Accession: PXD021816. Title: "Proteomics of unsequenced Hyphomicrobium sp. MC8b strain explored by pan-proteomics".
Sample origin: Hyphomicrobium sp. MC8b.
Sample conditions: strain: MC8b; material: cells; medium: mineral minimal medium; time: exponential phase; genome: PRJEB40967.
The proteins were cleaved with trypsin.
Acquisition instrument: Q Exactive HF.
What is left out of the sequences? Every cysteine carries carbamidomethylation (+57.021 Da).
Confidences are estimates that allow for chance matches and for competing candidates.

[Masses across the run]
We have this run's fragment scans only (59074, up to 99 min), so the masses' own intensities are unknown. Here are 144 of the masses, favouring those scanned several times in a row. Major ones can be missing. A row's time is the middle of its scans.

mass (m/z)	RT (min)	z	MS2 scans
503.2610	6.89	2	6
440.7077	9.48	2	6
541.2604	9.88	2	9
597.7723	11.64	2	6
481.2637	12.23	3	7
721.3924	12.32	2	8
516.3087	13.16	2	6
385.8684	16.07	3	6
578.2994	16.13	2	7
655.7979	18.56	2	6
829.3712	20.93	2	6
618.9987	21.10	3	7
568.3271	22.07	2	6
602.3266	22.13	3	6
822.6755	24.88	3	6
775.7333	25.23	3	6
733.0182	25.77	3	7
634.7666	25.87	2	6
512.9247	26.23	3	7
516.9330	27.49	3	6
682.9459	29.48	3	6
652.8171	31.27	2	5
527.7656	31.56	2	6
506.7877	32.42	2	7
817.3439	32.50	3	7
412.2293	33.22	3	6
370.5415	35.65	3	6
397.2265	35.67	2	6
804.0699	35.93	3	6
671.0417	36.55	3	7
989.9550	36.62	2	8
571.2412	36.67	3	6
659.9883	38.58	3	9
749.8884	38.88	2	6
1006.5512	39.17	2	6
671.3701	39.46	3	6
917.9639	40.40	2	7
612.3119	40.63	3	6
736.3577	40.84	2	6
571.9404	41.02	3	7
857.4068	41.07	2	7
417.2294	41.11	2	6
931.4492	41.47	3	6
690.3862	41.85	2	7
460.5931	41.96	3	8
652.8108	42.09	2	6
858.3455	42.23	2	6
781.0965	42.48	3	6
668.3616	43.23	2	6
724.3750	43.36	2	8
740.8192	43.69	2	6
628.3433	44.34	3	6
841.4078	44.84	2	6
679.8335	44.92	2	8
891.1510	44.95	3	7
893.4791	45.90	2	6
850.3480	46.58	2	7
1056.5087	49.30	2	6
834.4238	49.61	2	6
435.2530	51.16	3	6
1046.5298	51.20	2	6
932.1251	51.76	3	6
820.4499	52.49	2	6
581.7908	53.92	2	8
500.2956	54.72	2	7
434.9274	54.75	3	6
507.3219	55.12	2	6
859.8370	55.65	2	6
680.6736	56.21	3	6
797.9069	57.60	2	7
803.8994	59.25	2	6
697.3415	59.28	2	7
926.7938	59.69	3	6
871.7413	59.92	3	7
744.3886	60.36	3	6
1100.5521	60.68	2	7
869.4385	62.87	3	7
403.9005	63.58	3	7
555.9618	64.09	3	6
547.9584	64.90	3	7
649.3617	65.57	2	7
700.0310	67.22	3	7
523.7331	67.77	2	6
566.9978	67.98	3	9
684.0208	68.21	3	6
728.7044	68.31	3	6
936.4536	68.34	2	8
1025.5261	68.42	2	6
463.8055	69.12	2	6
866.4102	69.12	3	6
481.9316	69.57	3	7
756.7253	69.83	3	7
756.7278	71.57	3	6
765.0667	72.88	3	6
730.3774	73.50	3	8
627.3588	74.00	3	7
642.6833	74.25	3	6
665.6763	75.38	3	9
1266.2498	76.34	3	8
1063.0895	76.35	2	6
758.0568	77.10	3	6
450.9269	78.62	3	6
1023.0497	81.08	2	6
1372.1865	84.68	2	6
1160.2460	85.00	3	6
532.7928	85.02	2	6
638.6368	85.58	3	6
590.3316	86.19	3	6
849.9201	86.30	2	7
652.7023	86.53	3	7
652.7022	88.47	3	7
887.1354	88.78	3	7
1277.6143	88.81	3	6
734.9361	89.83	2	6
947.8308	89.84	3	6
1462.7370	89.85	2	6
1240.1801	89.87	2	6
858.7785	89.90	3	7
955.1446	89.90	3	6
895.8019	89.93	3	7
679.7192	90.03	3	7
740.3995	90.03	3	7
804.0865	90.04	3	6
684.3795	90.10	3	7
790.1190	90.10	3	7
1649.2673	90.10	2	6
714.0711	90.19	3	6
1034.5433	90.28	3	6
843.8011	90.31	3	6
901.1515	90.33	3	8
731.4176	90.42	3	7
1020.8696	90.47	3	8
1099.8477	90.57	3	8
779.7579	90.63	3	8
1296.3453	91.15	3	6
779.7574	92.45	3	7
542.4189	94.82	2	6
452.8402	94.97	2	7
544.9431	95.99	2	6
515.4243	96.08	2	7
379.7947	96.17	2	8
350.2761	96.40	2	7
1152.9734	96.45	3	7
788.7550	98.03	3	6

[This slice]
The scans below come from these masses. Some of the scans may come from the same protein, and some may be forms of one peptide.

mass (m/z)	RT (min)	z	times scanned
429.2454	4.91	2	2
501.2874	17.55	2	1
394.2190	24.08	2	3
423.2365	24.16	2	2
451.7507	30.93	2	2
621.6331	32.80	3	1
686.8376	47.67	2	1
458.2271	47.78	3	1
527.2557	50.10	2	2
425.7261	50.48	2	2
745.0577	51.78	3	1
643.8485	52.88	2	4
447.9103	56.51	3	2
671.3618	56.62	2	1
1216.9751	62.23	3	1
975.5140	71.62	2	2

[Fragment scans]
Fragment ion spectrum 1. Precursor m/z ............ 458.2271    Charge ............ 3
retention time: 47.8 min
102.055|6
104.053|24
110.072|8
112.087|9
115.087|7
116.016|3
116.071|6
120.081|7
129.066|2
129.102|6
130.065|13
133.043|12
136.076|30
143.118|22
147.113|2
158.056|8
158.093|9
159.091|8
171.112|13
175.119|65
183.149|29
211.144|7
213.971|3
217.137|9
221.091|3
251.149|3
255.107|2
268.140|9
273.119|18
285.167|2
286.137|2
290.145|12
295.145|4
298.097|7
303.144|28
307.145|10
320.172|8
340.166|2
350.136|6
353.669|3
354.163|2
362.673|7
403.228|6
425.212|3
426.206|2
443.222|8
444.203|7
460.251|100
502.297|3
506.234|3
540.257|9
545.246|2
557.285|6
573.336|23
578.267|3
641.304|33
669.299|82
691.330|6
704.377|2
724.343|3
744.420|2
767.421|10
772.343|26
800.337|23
Rank 1: YRYGEMIGLDR
Certainty: confident
Source protein: FAD-dependent pyridine nucleotide-disulfide oxidoreductase (HYPDE_24413, N0B0Y4, Hyphomicrobium denitrificans)
Assigned peaks:
ion	m/z
y(4)+	460.25
b(5)+	669.30
y(1)+	175.12
a(5)+	641.30
Y immonium	136.08
b(2)-NH3+	303.14
a(6)+	772.34
M immonium	104.05
b(6)+	800.34
y(5)+	573.34
int IG-CO	143.12
y(2)-NH3+	273.12
int IG	171.11
y(2)+	290.15
y(1)-NH3+	158.09
b(4)+	540.26
R-NH3 immonium	112.09
y(4)-NH3+	443.22
b(2)+	320.17
y(3)+	403.23
E immonium	102.06
int YGE	350.14
int YG	221.09
int RYGE	506.23
y(6)+	704.38

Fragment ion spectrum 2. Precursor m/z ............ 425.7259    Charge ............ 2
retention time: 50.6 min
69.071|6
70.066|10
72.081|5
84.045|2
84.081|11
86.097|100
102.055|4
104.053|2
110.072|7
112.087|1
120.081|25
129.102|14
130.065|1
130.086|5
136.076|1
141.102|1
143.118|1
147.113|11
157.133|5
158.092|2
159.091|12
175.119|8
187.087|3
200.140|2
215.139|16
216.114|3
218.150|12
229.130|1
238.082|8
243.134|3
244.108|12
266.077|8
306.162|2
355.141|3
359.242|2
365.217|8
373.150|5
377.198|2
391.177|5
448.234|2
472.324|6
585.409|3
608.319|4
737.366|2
Rank 1: IEGWFAK
Certainty: confident
Source protein: FAD-dependent pyridine nucleotide-disulfide oxidoreductase (HYPDE_24413, N0B0Y4, Hyphomicrobium denitrificans)
Assigned peaks:
ion	m/z
L/I immonium	86.10
F immonium	120.08
a(2)+	215.14
y(1)-H2O+	129.10
W immonium	159.09
int GW	244.11
y(2)+	218.15
y(1)+	147.11
K-NH3 immonium	84.08
y(3)+	365.22
int GWF	391.18
int EGW	373.15
y(1)-NH3+	130.09
y(5)+	608.32
E immonium	102.06
b(2)+	243.13
int GW-CO	216.11
int EGW-H2O	355.14
y(6)+	737.37
y(2)-H2O+	200.14
E-H2O immonium	84.05

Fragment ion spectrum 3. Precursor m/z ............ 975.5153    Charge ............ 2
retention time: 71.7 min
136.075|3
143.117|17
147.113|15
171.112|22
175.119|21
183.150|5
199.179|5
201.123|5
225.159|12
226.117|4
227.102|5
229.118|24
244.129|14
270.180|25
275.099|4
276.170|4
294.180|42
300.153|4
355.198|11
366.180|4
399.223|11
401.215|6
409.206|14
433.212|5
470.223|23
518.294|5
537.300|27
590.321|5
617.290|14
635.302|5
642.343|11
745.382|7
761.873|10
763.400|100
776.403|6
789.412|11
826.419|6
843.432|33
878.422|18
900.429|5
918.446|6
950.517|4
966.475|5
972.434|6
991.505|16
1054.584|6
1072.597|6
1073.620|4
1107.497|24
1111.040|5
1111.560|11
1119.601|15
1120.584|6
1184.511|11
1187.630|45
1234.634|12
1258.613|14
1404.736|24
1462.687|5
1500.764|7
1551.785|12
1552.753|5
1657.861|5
Rank 1: GLVEFGLDKIDPEKDFK
Certainty: confident
Source protein: FAD-dependent pyridine nucleotide-disulfide oxidoreductase (HYPDE_24413, N0B0Y4, Hyphomicrobium denitrificans)
Assigned peaks:
ion	m/z
y(6)+	763.40
b(11)+	1187.63
y(2)+	294.18
y(4)+	537.30
b(3)+	270.18
y(12)+	1404.74
int VE	229.12
int DPEK	470.22
b(2)+	171.11
y(7)+	878.42
a(2)+	143.12
y(8)+	991.51
y(9)+	1119.60
y(1)+	147.11
int DK	244.13
y(3)+	409.21
int PEKDF	617.29
y(10)+	1234.63
int PEK	355.20
b(4)+	399.22
y(6)-H2O+	745.38
b(10)-H2O+	1054.58
y(13)++	776.40
b(10)+	1072.60
int PE	227.10
int VE-CO	201.12
y(2)-H2O+	276.17

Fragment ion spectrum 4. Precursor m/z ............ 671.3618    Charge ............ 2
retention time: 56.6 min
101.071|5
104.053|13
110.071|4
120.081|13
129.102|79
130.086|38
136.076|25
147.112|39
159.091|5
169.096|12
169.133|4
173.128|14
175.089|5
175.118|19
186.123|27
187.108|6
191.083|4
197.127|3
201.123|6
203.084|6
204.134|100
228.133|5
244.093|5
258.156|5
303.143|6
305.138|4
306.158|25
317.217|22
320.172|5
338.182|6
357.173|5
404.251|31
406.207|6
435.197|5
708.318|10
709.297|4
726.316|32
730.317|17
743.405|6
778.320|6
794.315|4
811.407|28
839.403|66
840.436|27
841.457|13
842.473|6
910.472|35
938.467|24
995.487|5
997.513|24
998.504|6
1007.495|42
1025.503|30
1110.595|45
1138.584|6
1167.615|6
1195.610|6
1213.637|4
Rank 1: YRDFGSLVSLGK
Certainty: confident
Source protein: FAD-dependent pyridine nucleotide-disulfide oxidoreductase (HYPDE_24413, N0B0Y4, Hyphomicrobium denitrificans)
Assigned peaks:
ion	m/z
y(2)+	204.13
y(1)-H2O+	129.10
b(7)+	839.40
a(10)+	1110.60
b(9)-H2O+	1007.50
y(1)+	147.11
y(1)-NH3+	130.09
a(8)+	910.47
b(6)+	726.32
y(4)+	404.25
b(9)+	1025.50
a(7)+	811.41
y(2)-H2O+	186.12
Y immonium	136.08
b(8)+	938.47
a(9)+	997.51
y(3)+	317.22
int SL-CO	173.13
F immonium	120.08
b(6)-H2O+	708.32
b(10)+	1138.58
y(2)-NH3+	187.11
b(2)-NH3+	303.14
a(11)+	1167.62
b(11)+	1195.61
int SL	201.12
b(3)+	435.20
b(2)+	320.17
b(6)-NH3+	709.30

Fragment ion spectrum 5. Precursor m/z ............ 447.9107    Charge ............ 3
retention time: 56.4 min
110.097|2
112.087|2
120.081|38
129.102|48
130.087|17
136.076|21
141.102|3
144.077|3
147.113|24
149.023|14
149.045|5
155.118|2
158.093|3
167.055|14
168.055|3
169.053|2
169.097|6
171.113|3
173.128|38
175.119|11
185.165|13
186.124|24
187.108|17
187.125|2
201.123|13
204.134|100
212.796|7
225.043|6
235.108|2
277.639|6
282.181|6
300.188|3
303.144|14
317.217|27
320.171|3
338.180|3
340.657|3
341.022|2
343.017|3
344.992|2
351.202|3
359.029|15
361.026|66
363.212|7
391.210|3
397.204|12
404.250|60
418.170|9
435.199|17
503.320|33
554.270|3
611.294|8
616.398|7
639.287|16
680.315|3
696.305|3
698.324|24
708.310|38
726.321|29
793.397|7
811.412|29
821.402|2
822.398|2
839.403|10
Same neutral mass as scan 4, in a different charge state and at about the same time. Recurring here: that scan's b(2)+, b(3)+, b(6)+, b(7)+, y(1)+, y(2)+, y(3)+ and y(4)+.
Rank 1: YRDFGSLVSLGK
Certainty: confident
Source protein: FAD-dependent pyridine nucleotide-disulfide oxidoreductase (HYPDE_24413, N0B0Y4, Hyphomicrobium denitrificans)
Assigned peaks:
ion	m/z
y(2)+	204.13
y(4)+	404.25
y(1)-H2O+	129.10
int SL-CO	173.13
b(6)-H2O+	708.31
F immonium	120.08
y(5)+	503.32
a(7)+	811.41
b(6)+	726.32
y(3)+	317.22
y(1)+	147.11
a(6)+	698.32
y(2)-H2O+	186.12
Y immonium	136.08
y(2)-NH3+	187.11
b(3)+	435.20
y(1)-NH3+	130.09
b(5)+	639.29
b(2)-NH3+	303.14
int SL	201.12
b(7)+	839.40
b(3)-NH3+	418.17
a(5)+	611.29
y(6)+	616.40
b(2)+	320.17
int LG	171.11
y(3)-NH3+	300.19
R-NH3 immonium	112.09
y(2)-H2O+ M+1	187.13
b(7)-H2O+	821.40

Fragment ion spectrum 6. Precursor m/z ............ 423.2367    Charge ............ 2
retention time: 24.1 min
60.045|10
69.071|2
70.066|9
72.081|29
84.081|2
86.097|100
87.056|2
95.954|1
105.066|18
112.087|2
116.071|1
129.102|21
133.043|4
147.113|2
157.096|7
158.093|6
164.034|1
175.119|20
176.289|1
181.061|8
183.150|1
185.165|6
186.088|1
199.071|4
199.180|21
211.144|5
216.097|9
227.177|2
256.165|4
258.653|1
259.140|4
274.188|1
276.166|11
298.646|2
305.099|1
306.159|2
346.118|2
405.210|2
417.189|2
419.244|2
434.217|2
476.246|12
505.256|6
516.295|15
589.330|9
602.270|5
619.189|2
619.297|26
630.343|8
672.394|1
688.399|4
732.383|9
Rank 1: LLNACVR
Certainty: confident
Source protein: FAD-dependent pyridine nucleotide-disulfide oxidoreductase (HYPDE_24413, N0B0Y4, Hyphomicrobium denitrificans)
Assigned peaks:
ion	m/z
L/I immonium	86.10
V immonium	72.08
y(5)+	619.30
a(2)+	199.18
y(1)+	175.12
y(6)+	732.38
y(1)-NH3+	158.09
y(4)+	505.26
y(5)-NH3+	602.27
C(cam) immonium	133.04
y(3)+	434.22
R-NH3 immonium	112.09
y(3)-NH3+	417.19
b(2)+	227.18
int NAC	346.12
N immonium	87.06
y(2)+	274.19
int NA	186.09

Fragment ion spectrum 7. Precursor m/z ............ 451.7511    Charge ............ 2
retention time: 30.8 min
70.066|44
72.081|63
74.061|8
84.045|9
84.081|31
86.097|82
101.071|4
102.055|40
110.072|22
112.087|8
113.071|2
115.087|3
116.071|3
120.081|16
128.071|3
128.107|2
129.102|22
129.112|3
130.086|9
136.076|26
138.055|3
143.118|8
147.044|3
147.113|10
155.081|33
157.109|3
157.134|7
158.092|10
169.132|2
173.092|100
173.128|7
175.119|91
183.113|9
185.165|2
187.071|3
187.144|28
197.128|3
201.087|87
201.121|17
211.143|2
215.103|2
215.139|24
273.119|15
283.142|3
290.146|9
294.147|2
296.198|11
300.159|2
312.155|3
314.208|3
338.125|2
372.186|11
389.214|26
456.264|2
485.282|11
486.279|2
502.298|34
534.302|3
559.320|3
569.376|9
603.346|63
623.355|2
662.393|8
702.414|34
Rank 1: AEVTLVDR
Certainty: confident
Source protein: FAD-dependent pyridine nucleotide-disulfide oxidoreductase (HYPDE_24413, N0B0Y4, Hyphomicrobium denitrificans)
Assigned peaks:
ion	m/z
a(2)+	173.09
y(1)+	175.12
b(2)+	201.09
L/I immonium	86.10
y(5)+	603.35
V immonium	72.08
E immonium	102.06
y(4)+	502.30
y(6)+	702.41
int TL-CO	187.14
y(3)+	389.21
int TL	215.14
int VT	201.12
y(2)-NH3+	273.12
y(3)-NH3+	372.19
int VTL-H2O	296.20
y(1)-NH3+	158.09
y(2)+	290.15
int VT-H2O	183.11
E-H2O immonium	84.05
T immonium	74.06
R-NH3 immonium	112.09
int VT-CO	173.13
int VTL	314.21
y(1)-H2O+	157.11
int TL-H2O	197.13
R immonium	129.11
int VD	215.10
b(3)+	300.16

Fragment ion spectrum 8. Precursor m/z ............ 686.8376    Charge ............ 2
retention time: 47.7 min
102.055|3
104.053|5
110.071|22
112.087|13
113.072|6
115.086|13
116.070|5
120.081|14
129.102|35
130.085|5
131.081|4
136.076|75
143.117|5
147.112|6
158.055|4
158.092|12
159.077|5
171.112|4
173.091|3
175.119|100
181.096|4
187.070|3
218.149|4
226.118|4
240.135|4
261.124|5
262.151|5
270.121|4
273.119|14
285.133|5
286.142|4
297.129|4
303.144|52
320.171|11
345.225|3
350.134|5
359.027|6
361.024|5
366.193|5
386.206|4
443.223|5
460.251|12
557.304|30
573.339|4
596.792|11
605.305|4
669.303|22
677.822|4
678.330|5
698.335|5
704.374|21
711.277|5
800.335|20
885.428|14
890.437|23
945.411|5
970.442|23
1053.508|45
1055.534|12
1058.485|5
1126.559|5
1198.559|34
The same neutral mass as scan 1, at another charge and at about the same time. Shared peaks include that scan's b(2)+, b(5)+, b(6)+, y(1)+, y(4)+, y(5)+ and y(6)+.
Rank 1: YRYGEMIGLDR
Certainty: confident
Source protein: FAD-dependent pyridine nucleotide-disulfide oxidoreductase (HYPDE_24413, N0B0Y4, Hyphomicrobium denitrificans)
Assigned peaks:
ion	m/z
y(1)+	175.12
Y immonium	136.08
b(2)-NH3+	303.14
y(9)+	1053.51
b(10)+	1198.56
y(8)+	890.44
b(8)+	970.44
b(5)+	669.30
y(6)+	704.37
b(6)+	800.34
y(2)-NH3+	273.12
R-NH3 immonium	112.09
y(4)+	460.25
y(1)-NH3+	158.09
y(10)-NH3++	596.79
b(2)+	320.17
y(4)-NH3+	443.22
int YGE	350.13
prec-NH3++	678.33
int GE-CO	159.08
M immonium	104.05
int IG-CO	143.12
y(5)+	573.34
prec-H2O++	677.82
y(10)++	605.31
y(3)-NH3+	386.21
int IG	171.11
int GLD	286.14
int GE	187.07
E immonium	102.06

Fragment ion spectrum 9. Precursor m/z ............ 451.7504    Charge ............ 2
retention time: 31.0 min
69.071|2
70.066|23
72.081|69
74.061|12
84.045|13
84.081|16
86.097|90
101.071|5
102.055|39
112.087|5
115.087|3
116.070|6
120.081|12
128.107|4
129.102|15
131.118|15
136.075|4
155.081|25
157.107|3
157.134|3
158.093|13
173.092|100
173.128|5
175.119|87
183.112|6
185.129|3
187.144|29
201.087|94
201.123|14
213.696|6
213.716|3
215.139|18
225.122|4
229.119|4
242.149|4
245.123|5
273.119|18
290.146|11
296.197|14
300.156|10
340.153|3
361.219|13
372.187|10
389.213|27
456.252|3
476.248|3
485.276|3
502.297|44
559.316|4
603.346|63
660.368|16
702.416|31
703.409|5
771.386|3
The same precursor as scan 7 and at about the same time. The peaks in common include scan 7's b(2)+, b(3)+, y(1)+, y(2)+, y(3)+, y(4)+, y(5)+ and y(6)+.
Rank 1: AEVTLVDR
Certainty: confident
Source protein: FAD-dependent pyridine nucleotide-disulfide oxidoreductase (HYPDE_24413, N0B0Y4, Hyphomicrobium denitrificans)
Assigned peaks:
ion	m/z
a(2)+	173.09
b(2)+	201.09
L/I immonium	86.10
y(1)+	175.12
V immonium	72.08
y(5)+	603.35
y(4)+	502.30
E immonium	102.06
y(6)+	702.42
int TL-CO	187.14
y(3)+	389.21
int TL	215.14
y(2)-NH3+	273.12
int VT	201.12
y(1)-NH3+	158.09
E-H2O immonium	84.05
T immonium	74.06
y(2)+	290.15
b(3)+	300.16
y(3)-NH3+	372.19
int VT-H2O	183.11
R-NH3 immonium	112.09
int VT-CO	173.13
int EV	229.12
y(4)-NH3+	485.28
y(1)-H2O+	157.11

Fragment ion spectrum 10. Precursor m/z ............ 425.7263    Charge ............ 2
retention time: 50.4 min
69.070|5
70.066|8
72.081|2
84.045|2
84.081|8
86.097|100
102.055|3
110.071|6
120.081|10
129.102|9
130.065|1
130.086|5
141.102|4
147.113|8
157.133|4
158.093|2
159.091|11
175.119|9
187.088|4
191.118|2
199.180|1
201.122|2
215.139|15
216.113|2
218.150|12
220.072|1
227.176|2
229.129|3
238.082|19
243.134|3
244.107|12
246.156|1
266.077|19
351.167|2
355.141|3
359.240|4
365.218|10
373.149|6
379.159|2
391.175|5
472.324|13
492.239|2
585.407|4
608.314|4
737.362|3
Same precursor as scan 2 and at about the same time. Recurring here: scan 2's b(2)+, y(1)+, y(2)+, y(3)+, y(5)+ and y(6)+.
Rank 1: IEGWFAK
Certainty: fairly confident
Source protein: FAD-dependent pyridine nucleotide-disulfide oxidoreductase (HYPDE_24413, N0B0Y4, Hyphomicrobium denitrificans)
Assigned peaks:
ion	m/z
L/I immonium	86.10
a(2)+	215.14
int GW	244.11
y(2)+	218.15
W immonium	159.09
F immonium	120.08
y(3)+	365.22
y(1)-H2O+	129.10
K-NH3 immonium	84.08
y(1)+	147.11
int EGW	373.15
y(1)-NH3+	130.09
int GWF	391.18
y(5)+	608.31
E immonium	102.06
int EGW-H2O	355.14
b(2)+	243.13
y(6)+	737.36
E-H2O immonium	84.05
int GW-CO	216.11
y(2)-NH3+	201.12

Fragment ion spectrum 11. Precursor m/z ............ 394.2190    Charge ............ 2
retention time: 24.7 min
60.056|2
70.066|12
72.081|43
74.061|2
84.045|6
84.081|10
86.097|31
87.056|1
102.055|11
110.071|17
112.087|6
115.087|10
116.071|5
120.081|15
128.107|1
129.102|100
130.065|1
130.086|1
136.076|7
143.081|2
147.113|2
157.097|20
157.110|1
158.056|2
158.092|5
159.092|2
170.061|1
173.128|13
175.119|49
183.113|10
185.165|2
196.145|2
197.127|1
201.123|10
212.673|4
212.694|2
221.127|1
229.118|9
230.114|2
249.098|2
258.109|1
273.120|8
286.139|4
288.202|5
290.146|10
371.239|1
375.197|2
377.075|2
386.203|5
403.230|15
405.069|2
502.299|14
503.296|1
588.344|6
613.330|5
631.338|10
Rank 1: DIGVDIR
Certainty: leaning
Source protein: FAD-dependent pyridine nucleotide-disulfide oxidoreductase (HYPDE_24413, N0B0Y4, Hyphomicrobium denitrificans), if the peptide is right
Assigned peaks:
ion	m/z
y(1)+	175.12
V immonium	72.08
L/I immonium	86.10
y(3)+	403.23
y(4)+	502.30
a(2)+	201.12
b(2)+	229.12
R-NH3 immonium	112.09
y(1)-NH3+	158.09
y(3)-NH3+	386.20
y(2)+	288.20
b(3)+	286.14
y(1)-H2O+	157.11

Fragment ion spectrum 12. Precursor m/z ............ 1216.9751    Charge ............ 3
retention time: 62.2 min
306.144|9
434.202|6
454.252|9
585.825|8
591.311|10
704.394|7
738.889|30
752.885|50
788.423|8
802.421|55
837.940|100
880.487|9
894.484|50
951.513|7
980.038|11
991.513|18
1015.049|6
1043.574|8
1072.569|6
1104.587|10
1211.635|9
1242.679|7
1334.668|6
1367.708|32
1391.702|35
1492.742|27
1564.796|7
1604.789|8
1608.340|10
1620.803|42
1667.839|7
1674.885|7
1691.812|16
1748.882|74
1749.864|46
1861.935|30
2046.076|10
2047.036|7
Rank 1: AYAQPGPVRD[Methyl]GQLHVAIIGAGATGSE[Methyl]LSAELHHAAR
Certainty: tentative
Lower-ranked matches: AYAQPGPVR[Methyl]DGQLHVAIIGAGATGSE[Methyl]LSAELHHAAR [doubtful]
The peaks do not settle the modification site.
Source protein: a variant or close relative of FAD-dependent pyridine nucleotide-disulfide oxidoreductase (HYPDE_24413, N0B0Y4, Hyphomicrobium denitrificans)
Assigned peaks for the leading candidate:
ion	m/z
b(16)++	837.94
y(18)+	1748.88
b(15)++	802.42
b(14)++	752.89
b(17)++	894.48
y(16)+	1620.80
y(13)+	1391.70
b(13)+	1367.71
y(19)+	1861.94
y(14)+	1492.74
y(9)+	991.51
y(32)++	1608.34
y(5)+	591.31
y(10)+	1104.59
y(21)+	2046.08
y(4)+	454.25
b(3)+	306.14
b(21)++	1043.57
b(16)+	1674.89
y(6)+	704.39
y(12)+	1334.67
b(20)++	1015.05
b(4)+	434.20

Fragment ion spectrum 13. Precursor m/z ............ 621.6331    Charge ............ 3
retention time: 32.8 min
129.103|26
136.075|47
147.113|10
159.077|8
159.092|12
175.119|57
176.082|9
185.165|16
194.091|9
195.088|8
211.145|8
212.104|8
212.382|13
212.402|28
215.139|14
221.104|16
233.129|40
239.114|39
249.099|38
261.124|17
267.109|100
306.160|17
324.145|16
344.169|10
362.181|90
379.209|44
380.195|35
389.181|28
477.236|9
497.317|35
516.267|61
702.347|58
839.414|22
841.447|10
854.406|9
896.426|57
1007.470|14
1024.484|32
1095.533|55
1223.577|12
Rank 1: HELPYQAQGHWHGFR
Certainty: confident
Source protein: FAD-dependent pyridine nucleotide-disulfide oxidoreductase (HYPDE_24413, N0B0Y4, Hyphomicrobium denitrificans)
Assigned peaks:
ion	m/z
b(2)+	267.11
b(3)-H2O+	362.18
y(4)+	516.27
y(5)+	702.35
y(1)+	175.12
y(7)+	896.43
y(9)+	1095.53
Y immonium	136.08
y(3)+	379.21
int PY-CO	233.13
a(2)+	239.11
b(2)-H2O+	249.10
b(3)+	380.20
b(9)+	1024.48
int PYQ	389.18
b(7)+	839.41
int PY	261.12
int HW	324.15
b(9)-NH3+	1007.47
y(10)+	1223.58
W immonium	159.09
y(14)-H2O++	854.41
int LP	211.15
int GH	195.09

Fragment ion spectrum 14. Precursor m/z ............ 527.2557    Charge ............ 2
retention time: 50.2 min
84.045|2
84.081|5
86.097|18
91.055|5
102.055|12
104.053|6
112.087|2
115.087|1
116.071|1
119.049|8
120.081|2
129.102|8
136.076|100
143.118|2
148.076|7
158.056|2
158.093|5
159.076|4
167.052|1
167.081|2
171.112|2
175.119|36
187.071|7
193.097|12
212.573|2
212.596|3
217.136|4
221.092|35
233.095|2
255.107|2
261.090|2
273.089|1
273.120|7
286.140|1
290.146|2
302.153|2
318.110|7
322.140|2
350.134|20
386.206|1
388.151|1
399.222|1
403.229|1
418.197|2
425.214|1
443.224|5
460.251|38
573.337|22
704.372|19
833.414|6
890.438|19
Compared with scan 1, the neutral mass is about 319.16 Da lighter. The peaks in common include scan 1's y(1)+, y(2)+, y(3)+, y(4)+, y(5)+ and y(6)+. Moved by the same mass: scan 1's b(4)+ to 221.09 (b(2)+ here), b(5)+ to 350.13 (b(3)+ here).
Rank 1: YGEMIGLDR
Certainty: confident
Source protein: FAD-dependent pyridine nucleotide-disulfide oxidoreductase (HYPDE_24413, N0B0Y4, Hyphomicrobium denitrificans)
Assigned peaks:
ion	m/z
Y immonium	136.08
y(4)+	460.25
y(1)+	175.12
b(2)+	221.09
y(5)+	573.34
b(3)+	350.13
y(6)+	704.37
y(8)+	890.44
L/I immonium	86.10
a(2)+	193.10
E immonium	102.06
int GE	187.07
y(2)-NH3+	273.12
int GEM	318.11
M immonium	104.05
y(7)+	833.41
y(4)-NH3+	443.22
y(1)-NH3+	158.09
int GE-CO	159.08
a(3)+	322.14
int IG	171.11
R-NH3 immonium	112.09
int EM-CO	233.10
E-H2O immonium	84.05
y(2)+	290.15
int IG-CO	143.12
int EM	261.09
int MIG	302.15
int GLD	286.14
y(3)-NH3+	386.21
y(3)+	403.23
int IGLD	399.22

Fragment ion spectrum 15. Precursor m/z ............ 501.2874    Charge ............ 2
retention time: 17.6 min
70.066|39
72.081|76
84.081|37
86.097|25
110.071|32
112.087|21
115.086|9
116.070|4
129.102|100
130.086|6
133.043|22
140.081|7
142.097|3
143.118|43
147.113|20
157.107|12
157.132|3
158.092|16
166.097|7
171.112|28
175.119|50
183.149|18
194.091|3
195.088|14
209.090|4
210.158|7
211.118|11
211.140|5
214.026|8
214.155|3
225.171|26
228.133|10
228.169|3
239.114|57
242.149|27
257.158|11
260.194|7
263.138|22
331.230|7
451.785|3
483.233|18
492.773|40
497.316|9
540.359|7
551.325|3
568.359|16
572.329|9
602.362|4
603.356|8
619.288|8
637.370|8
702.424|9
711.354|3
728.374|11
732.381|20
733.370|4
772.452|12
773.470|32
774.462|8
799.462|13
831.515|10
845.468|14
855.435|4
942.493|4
Relative to scan 6, the neutral mass is about 156.10 Da heavier. Recurring here: that scan's y(1)+, y(5)+ and y(6)+.
Rank 1: RLLNACVR
Certainty: confident
Source protein: FAD-dependent pyridine nucleotide-disulfide oxidoreductase (HYPDE_24413, N0B0Y4, Hyphomicrobium denitrificans)
Assigned peaks:
ion	m/z
V immonium	72.08
y(1)+	175.12
prec-NH3++	492.77
L/I immonium	86.10
C(cam) immonium	133.04
R-NH3 immonium	112.09
y(6)+	732.38
y(1)-NH3+	158.09
b(5)+	568.36
y(7)+	845.47
y(1)-H2O+	157.11
b(6)+	728.37
y(2)-NH3+	257.16
b(4)+	497.32
y(5)+	619.29
a(5)+	540.36
b(6)-NH3+	711.35
b(5)-NH3+	551.33

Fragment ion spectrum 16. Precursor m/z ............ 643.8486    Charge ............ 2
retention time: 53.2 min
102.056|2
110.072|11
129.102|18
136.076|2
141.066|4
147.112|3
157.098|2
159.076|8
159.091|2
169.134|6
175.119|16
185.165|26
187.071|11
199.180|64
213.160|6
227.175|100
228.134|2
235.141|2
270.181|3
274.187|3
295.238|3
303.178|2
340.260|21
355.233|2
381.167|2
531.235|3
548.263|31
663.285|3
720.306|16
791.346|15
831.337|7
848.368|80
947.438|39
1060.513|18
Rank 1: LLLVGAGDNCVR
Certainty: confident
Assigned peaks:
ion	m/z
b(2)+	227.18
y(8)+	848.37
a(2)+	199.18
y(9)+	947.44
y(4)+	548.26
int LV-CO	185.17
b(3)+	340.26
int VG-CO	129.10
y(10)+	1060.51
y(6)+	720.31
y(1)+	175.12
y(7)+	791.35
y(8)-NH3+	831.34
int LV	213.16
int LVG	270.18
y(4)-NH3+	531.24
y(5)+	663.29
y(2)+	274.19
int VGA	228.13
int VG	157.10

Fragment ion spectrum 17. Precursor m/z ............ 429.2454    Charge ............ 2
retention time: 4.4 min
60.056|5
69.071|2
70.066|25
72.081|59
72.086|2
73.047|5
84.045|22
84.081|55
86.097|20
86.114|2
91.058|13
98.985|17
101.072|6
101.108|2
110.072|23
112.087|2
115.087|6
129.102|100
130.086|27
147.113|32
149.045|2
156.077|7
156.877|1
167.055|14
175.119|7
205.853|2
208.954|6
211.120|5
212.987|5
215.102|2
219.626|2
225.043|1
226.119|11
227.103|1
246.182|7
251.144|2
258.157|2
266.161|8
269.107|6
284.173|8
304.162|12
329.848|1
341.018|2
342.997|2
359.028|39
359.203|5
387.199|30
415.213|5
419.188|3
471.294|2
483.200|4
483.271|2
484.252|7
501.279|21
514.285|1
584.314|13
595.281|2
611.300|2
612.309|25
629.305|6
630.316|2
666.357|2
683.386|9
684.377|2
Rank 1: RTEPQVK
Certainty: confident
Source protein: FAD-dependent pyridine nucleotide-disulfide oxidoreductase (HYPDE_24413, N0B0Y4, Hyphomicrobium denitrificans)
Assigned peaks:
ion	m/z
y(1)-H2O+	129.10
V immonium	72.08
K-NH3 immonium	84.08
y(1)+	147.11
b(3)+	387.20
y(1)-NH3+	130.09
P immonium	70.07
b(5)+	612.31
E-H2O immonium	84.05
a(5)+	584.31
b(4)+	484.25
y(2)+	246.18
Q immonium	101.07
a(3)+	359.20
b(5)-NH3+	595.28
b(2)+	258.16
R-NH3 immonium	112.09
K immonium	101.11
y(4)+	471.29

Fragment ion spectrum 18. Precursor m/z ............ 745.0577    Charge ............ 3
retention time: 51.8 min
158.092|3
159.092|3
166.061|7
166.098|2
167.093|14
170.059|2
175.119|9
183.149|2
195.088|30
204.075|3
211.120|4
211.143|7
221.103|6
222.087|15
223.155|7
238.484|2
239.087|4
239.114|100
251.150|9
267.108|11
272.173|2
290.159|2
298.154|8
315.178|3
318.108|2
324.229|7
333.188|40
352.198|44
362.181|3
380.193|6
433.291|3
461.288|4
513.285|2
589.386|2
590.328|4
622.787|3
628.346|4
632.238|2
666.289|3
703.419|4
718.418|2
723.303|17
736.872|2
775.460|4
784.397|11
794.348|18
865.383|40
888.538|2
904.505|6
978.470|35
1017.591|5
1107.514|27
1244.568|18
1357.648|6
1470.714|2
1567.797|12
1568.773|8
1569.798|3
Rank 1: THIWKPLLHEIAAGSMDTGR
Certainty: confident
Source protein: FAD-dependent pyridine nucleotide-disulfide oxidoreductase (HYPDE_24413, N0B0Y4, Hyphomicrobium denitrificans)
Assigned peaks:
ion	m/z
b(2)+	239.11
b(3)+	352.20
y(9)+	865.38
y(3)+	333.19
y(10)+	978.47
y(11)+	1107.51
y(8)+	794.35
y(12)+	1244.57
y(7)+	723.30
y(15)+	1567.80
int HE	267.11
y(15)++	784.40
y(1)+	175.12
int HI	251.15
int HI-CO	223.16
int PL	211.14
int PLL	324.23
y(13)+	1357.65
int LHE	380.19
b(2)-H2O+	221.10
a(2)+	211.12
int PLLH	461.29
int PLLHE	590.33
b(10)++	628.35
y(1)-NH3+	158.09
W immonium	159.09
y(6)+	666.29
y(12)++	622.79
y(3)-H2O+	315.18
int LHE-H2O	362.18
int PL-CO	183.15
y(14)+	1470.71

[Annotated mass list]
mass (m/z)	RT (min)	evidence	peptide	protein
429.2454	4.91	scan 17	RTEPQVK	FAD-dependent pyridine nucleotide-disulfide oxidoreductase (N0B0Y4)
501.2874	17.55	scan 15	RLLNACVR	FAD-dependent pyridine nucleotide-disulfide oxidoreductase (N0B0Y4)
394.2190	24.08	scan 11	DIGVDIR (uncertain)	FAD-dependent pyridine nucleotide-disulfide oxidoreductase (N0B0Y4), if the peptide is right
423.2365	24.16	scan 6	LLNACVR	FAD-dependent pyridine nucleotide-disulfide oxidoreductase (N0B0Y4)
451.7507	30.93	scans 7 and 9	AEVTLVDR	FAD-dependent pyridine nucleotide-disulfide oxidoreductase (N0B0Y4)
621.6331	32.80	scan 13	HELPYQAQGHWHGFR	FAD-dependent pyridine nucleotide-disulfide oxidoreductase (N0B0Y4)
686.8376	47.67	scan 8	YRYGEMIGLDR	FAD-dependent pyridine nucleotide-disulfide oxidoreductase (N0B0Y4)
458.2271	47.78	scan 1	YRYGEMIGLDR	FAD-dependent pyridine nucleotide-disulfide oxidoreductase (N0B0Y4)
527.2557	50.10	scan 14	YGEMIGLDR	FAD-dependent pyridine nucleotide-disulfide oxidoreductase (N0B0Y4)
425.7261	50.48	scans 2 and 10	IEGWFAK	FAD-dependent pyridine nucleotide-disulfide oxidoreductase (N0B0Y4)
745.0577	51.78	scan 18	THIWKPLLHEIAAGSMDTGR	FAD-dependent pyridine nucleotide-disulfide oxidoreductase (N0B0Y4)
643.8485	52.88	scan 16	LLLVGAGDNCVR	-
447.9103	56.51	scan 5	YRDFGSLVSLGK	FAD-dependent pyridine nucleotide-disulfide oxidoreductase (N0B0Y4)
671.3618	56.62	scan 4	YRDFGSLVSLGK	FAD-dependent pyridine nucleotide-disulfide oxidoreductase (N0B0Y4)
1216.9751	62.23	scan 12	AYAQPGPVRD[Methyl]GQLHVAIIGAGATGSE[Methyl]LSAELHHAAR (site uncertain)	a variant or close relative of FAD-dependent pyridine nucleotide-disulfide oxidoreductase (N0B0Y4)
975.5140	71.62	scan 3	GLVEFGLDKIDPEKDFK	FAD-dependent pyridine nucleotide-disulfide oxidoreductase (N0B0Y4)

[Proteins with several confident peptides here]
- Scans 1, 2, 3, 4, 5, 6, 7, 8, 9, 10, 12, 13, 14, 15, 17 and 18: 12 peptides of FAD-dependent pyridine nucleotide-disulfide oxidoreductase (HYPDE_24413, N0B0Y4, Hyphomicrobium denitrificans) or of its close relatives. Scan 11 may belong here too.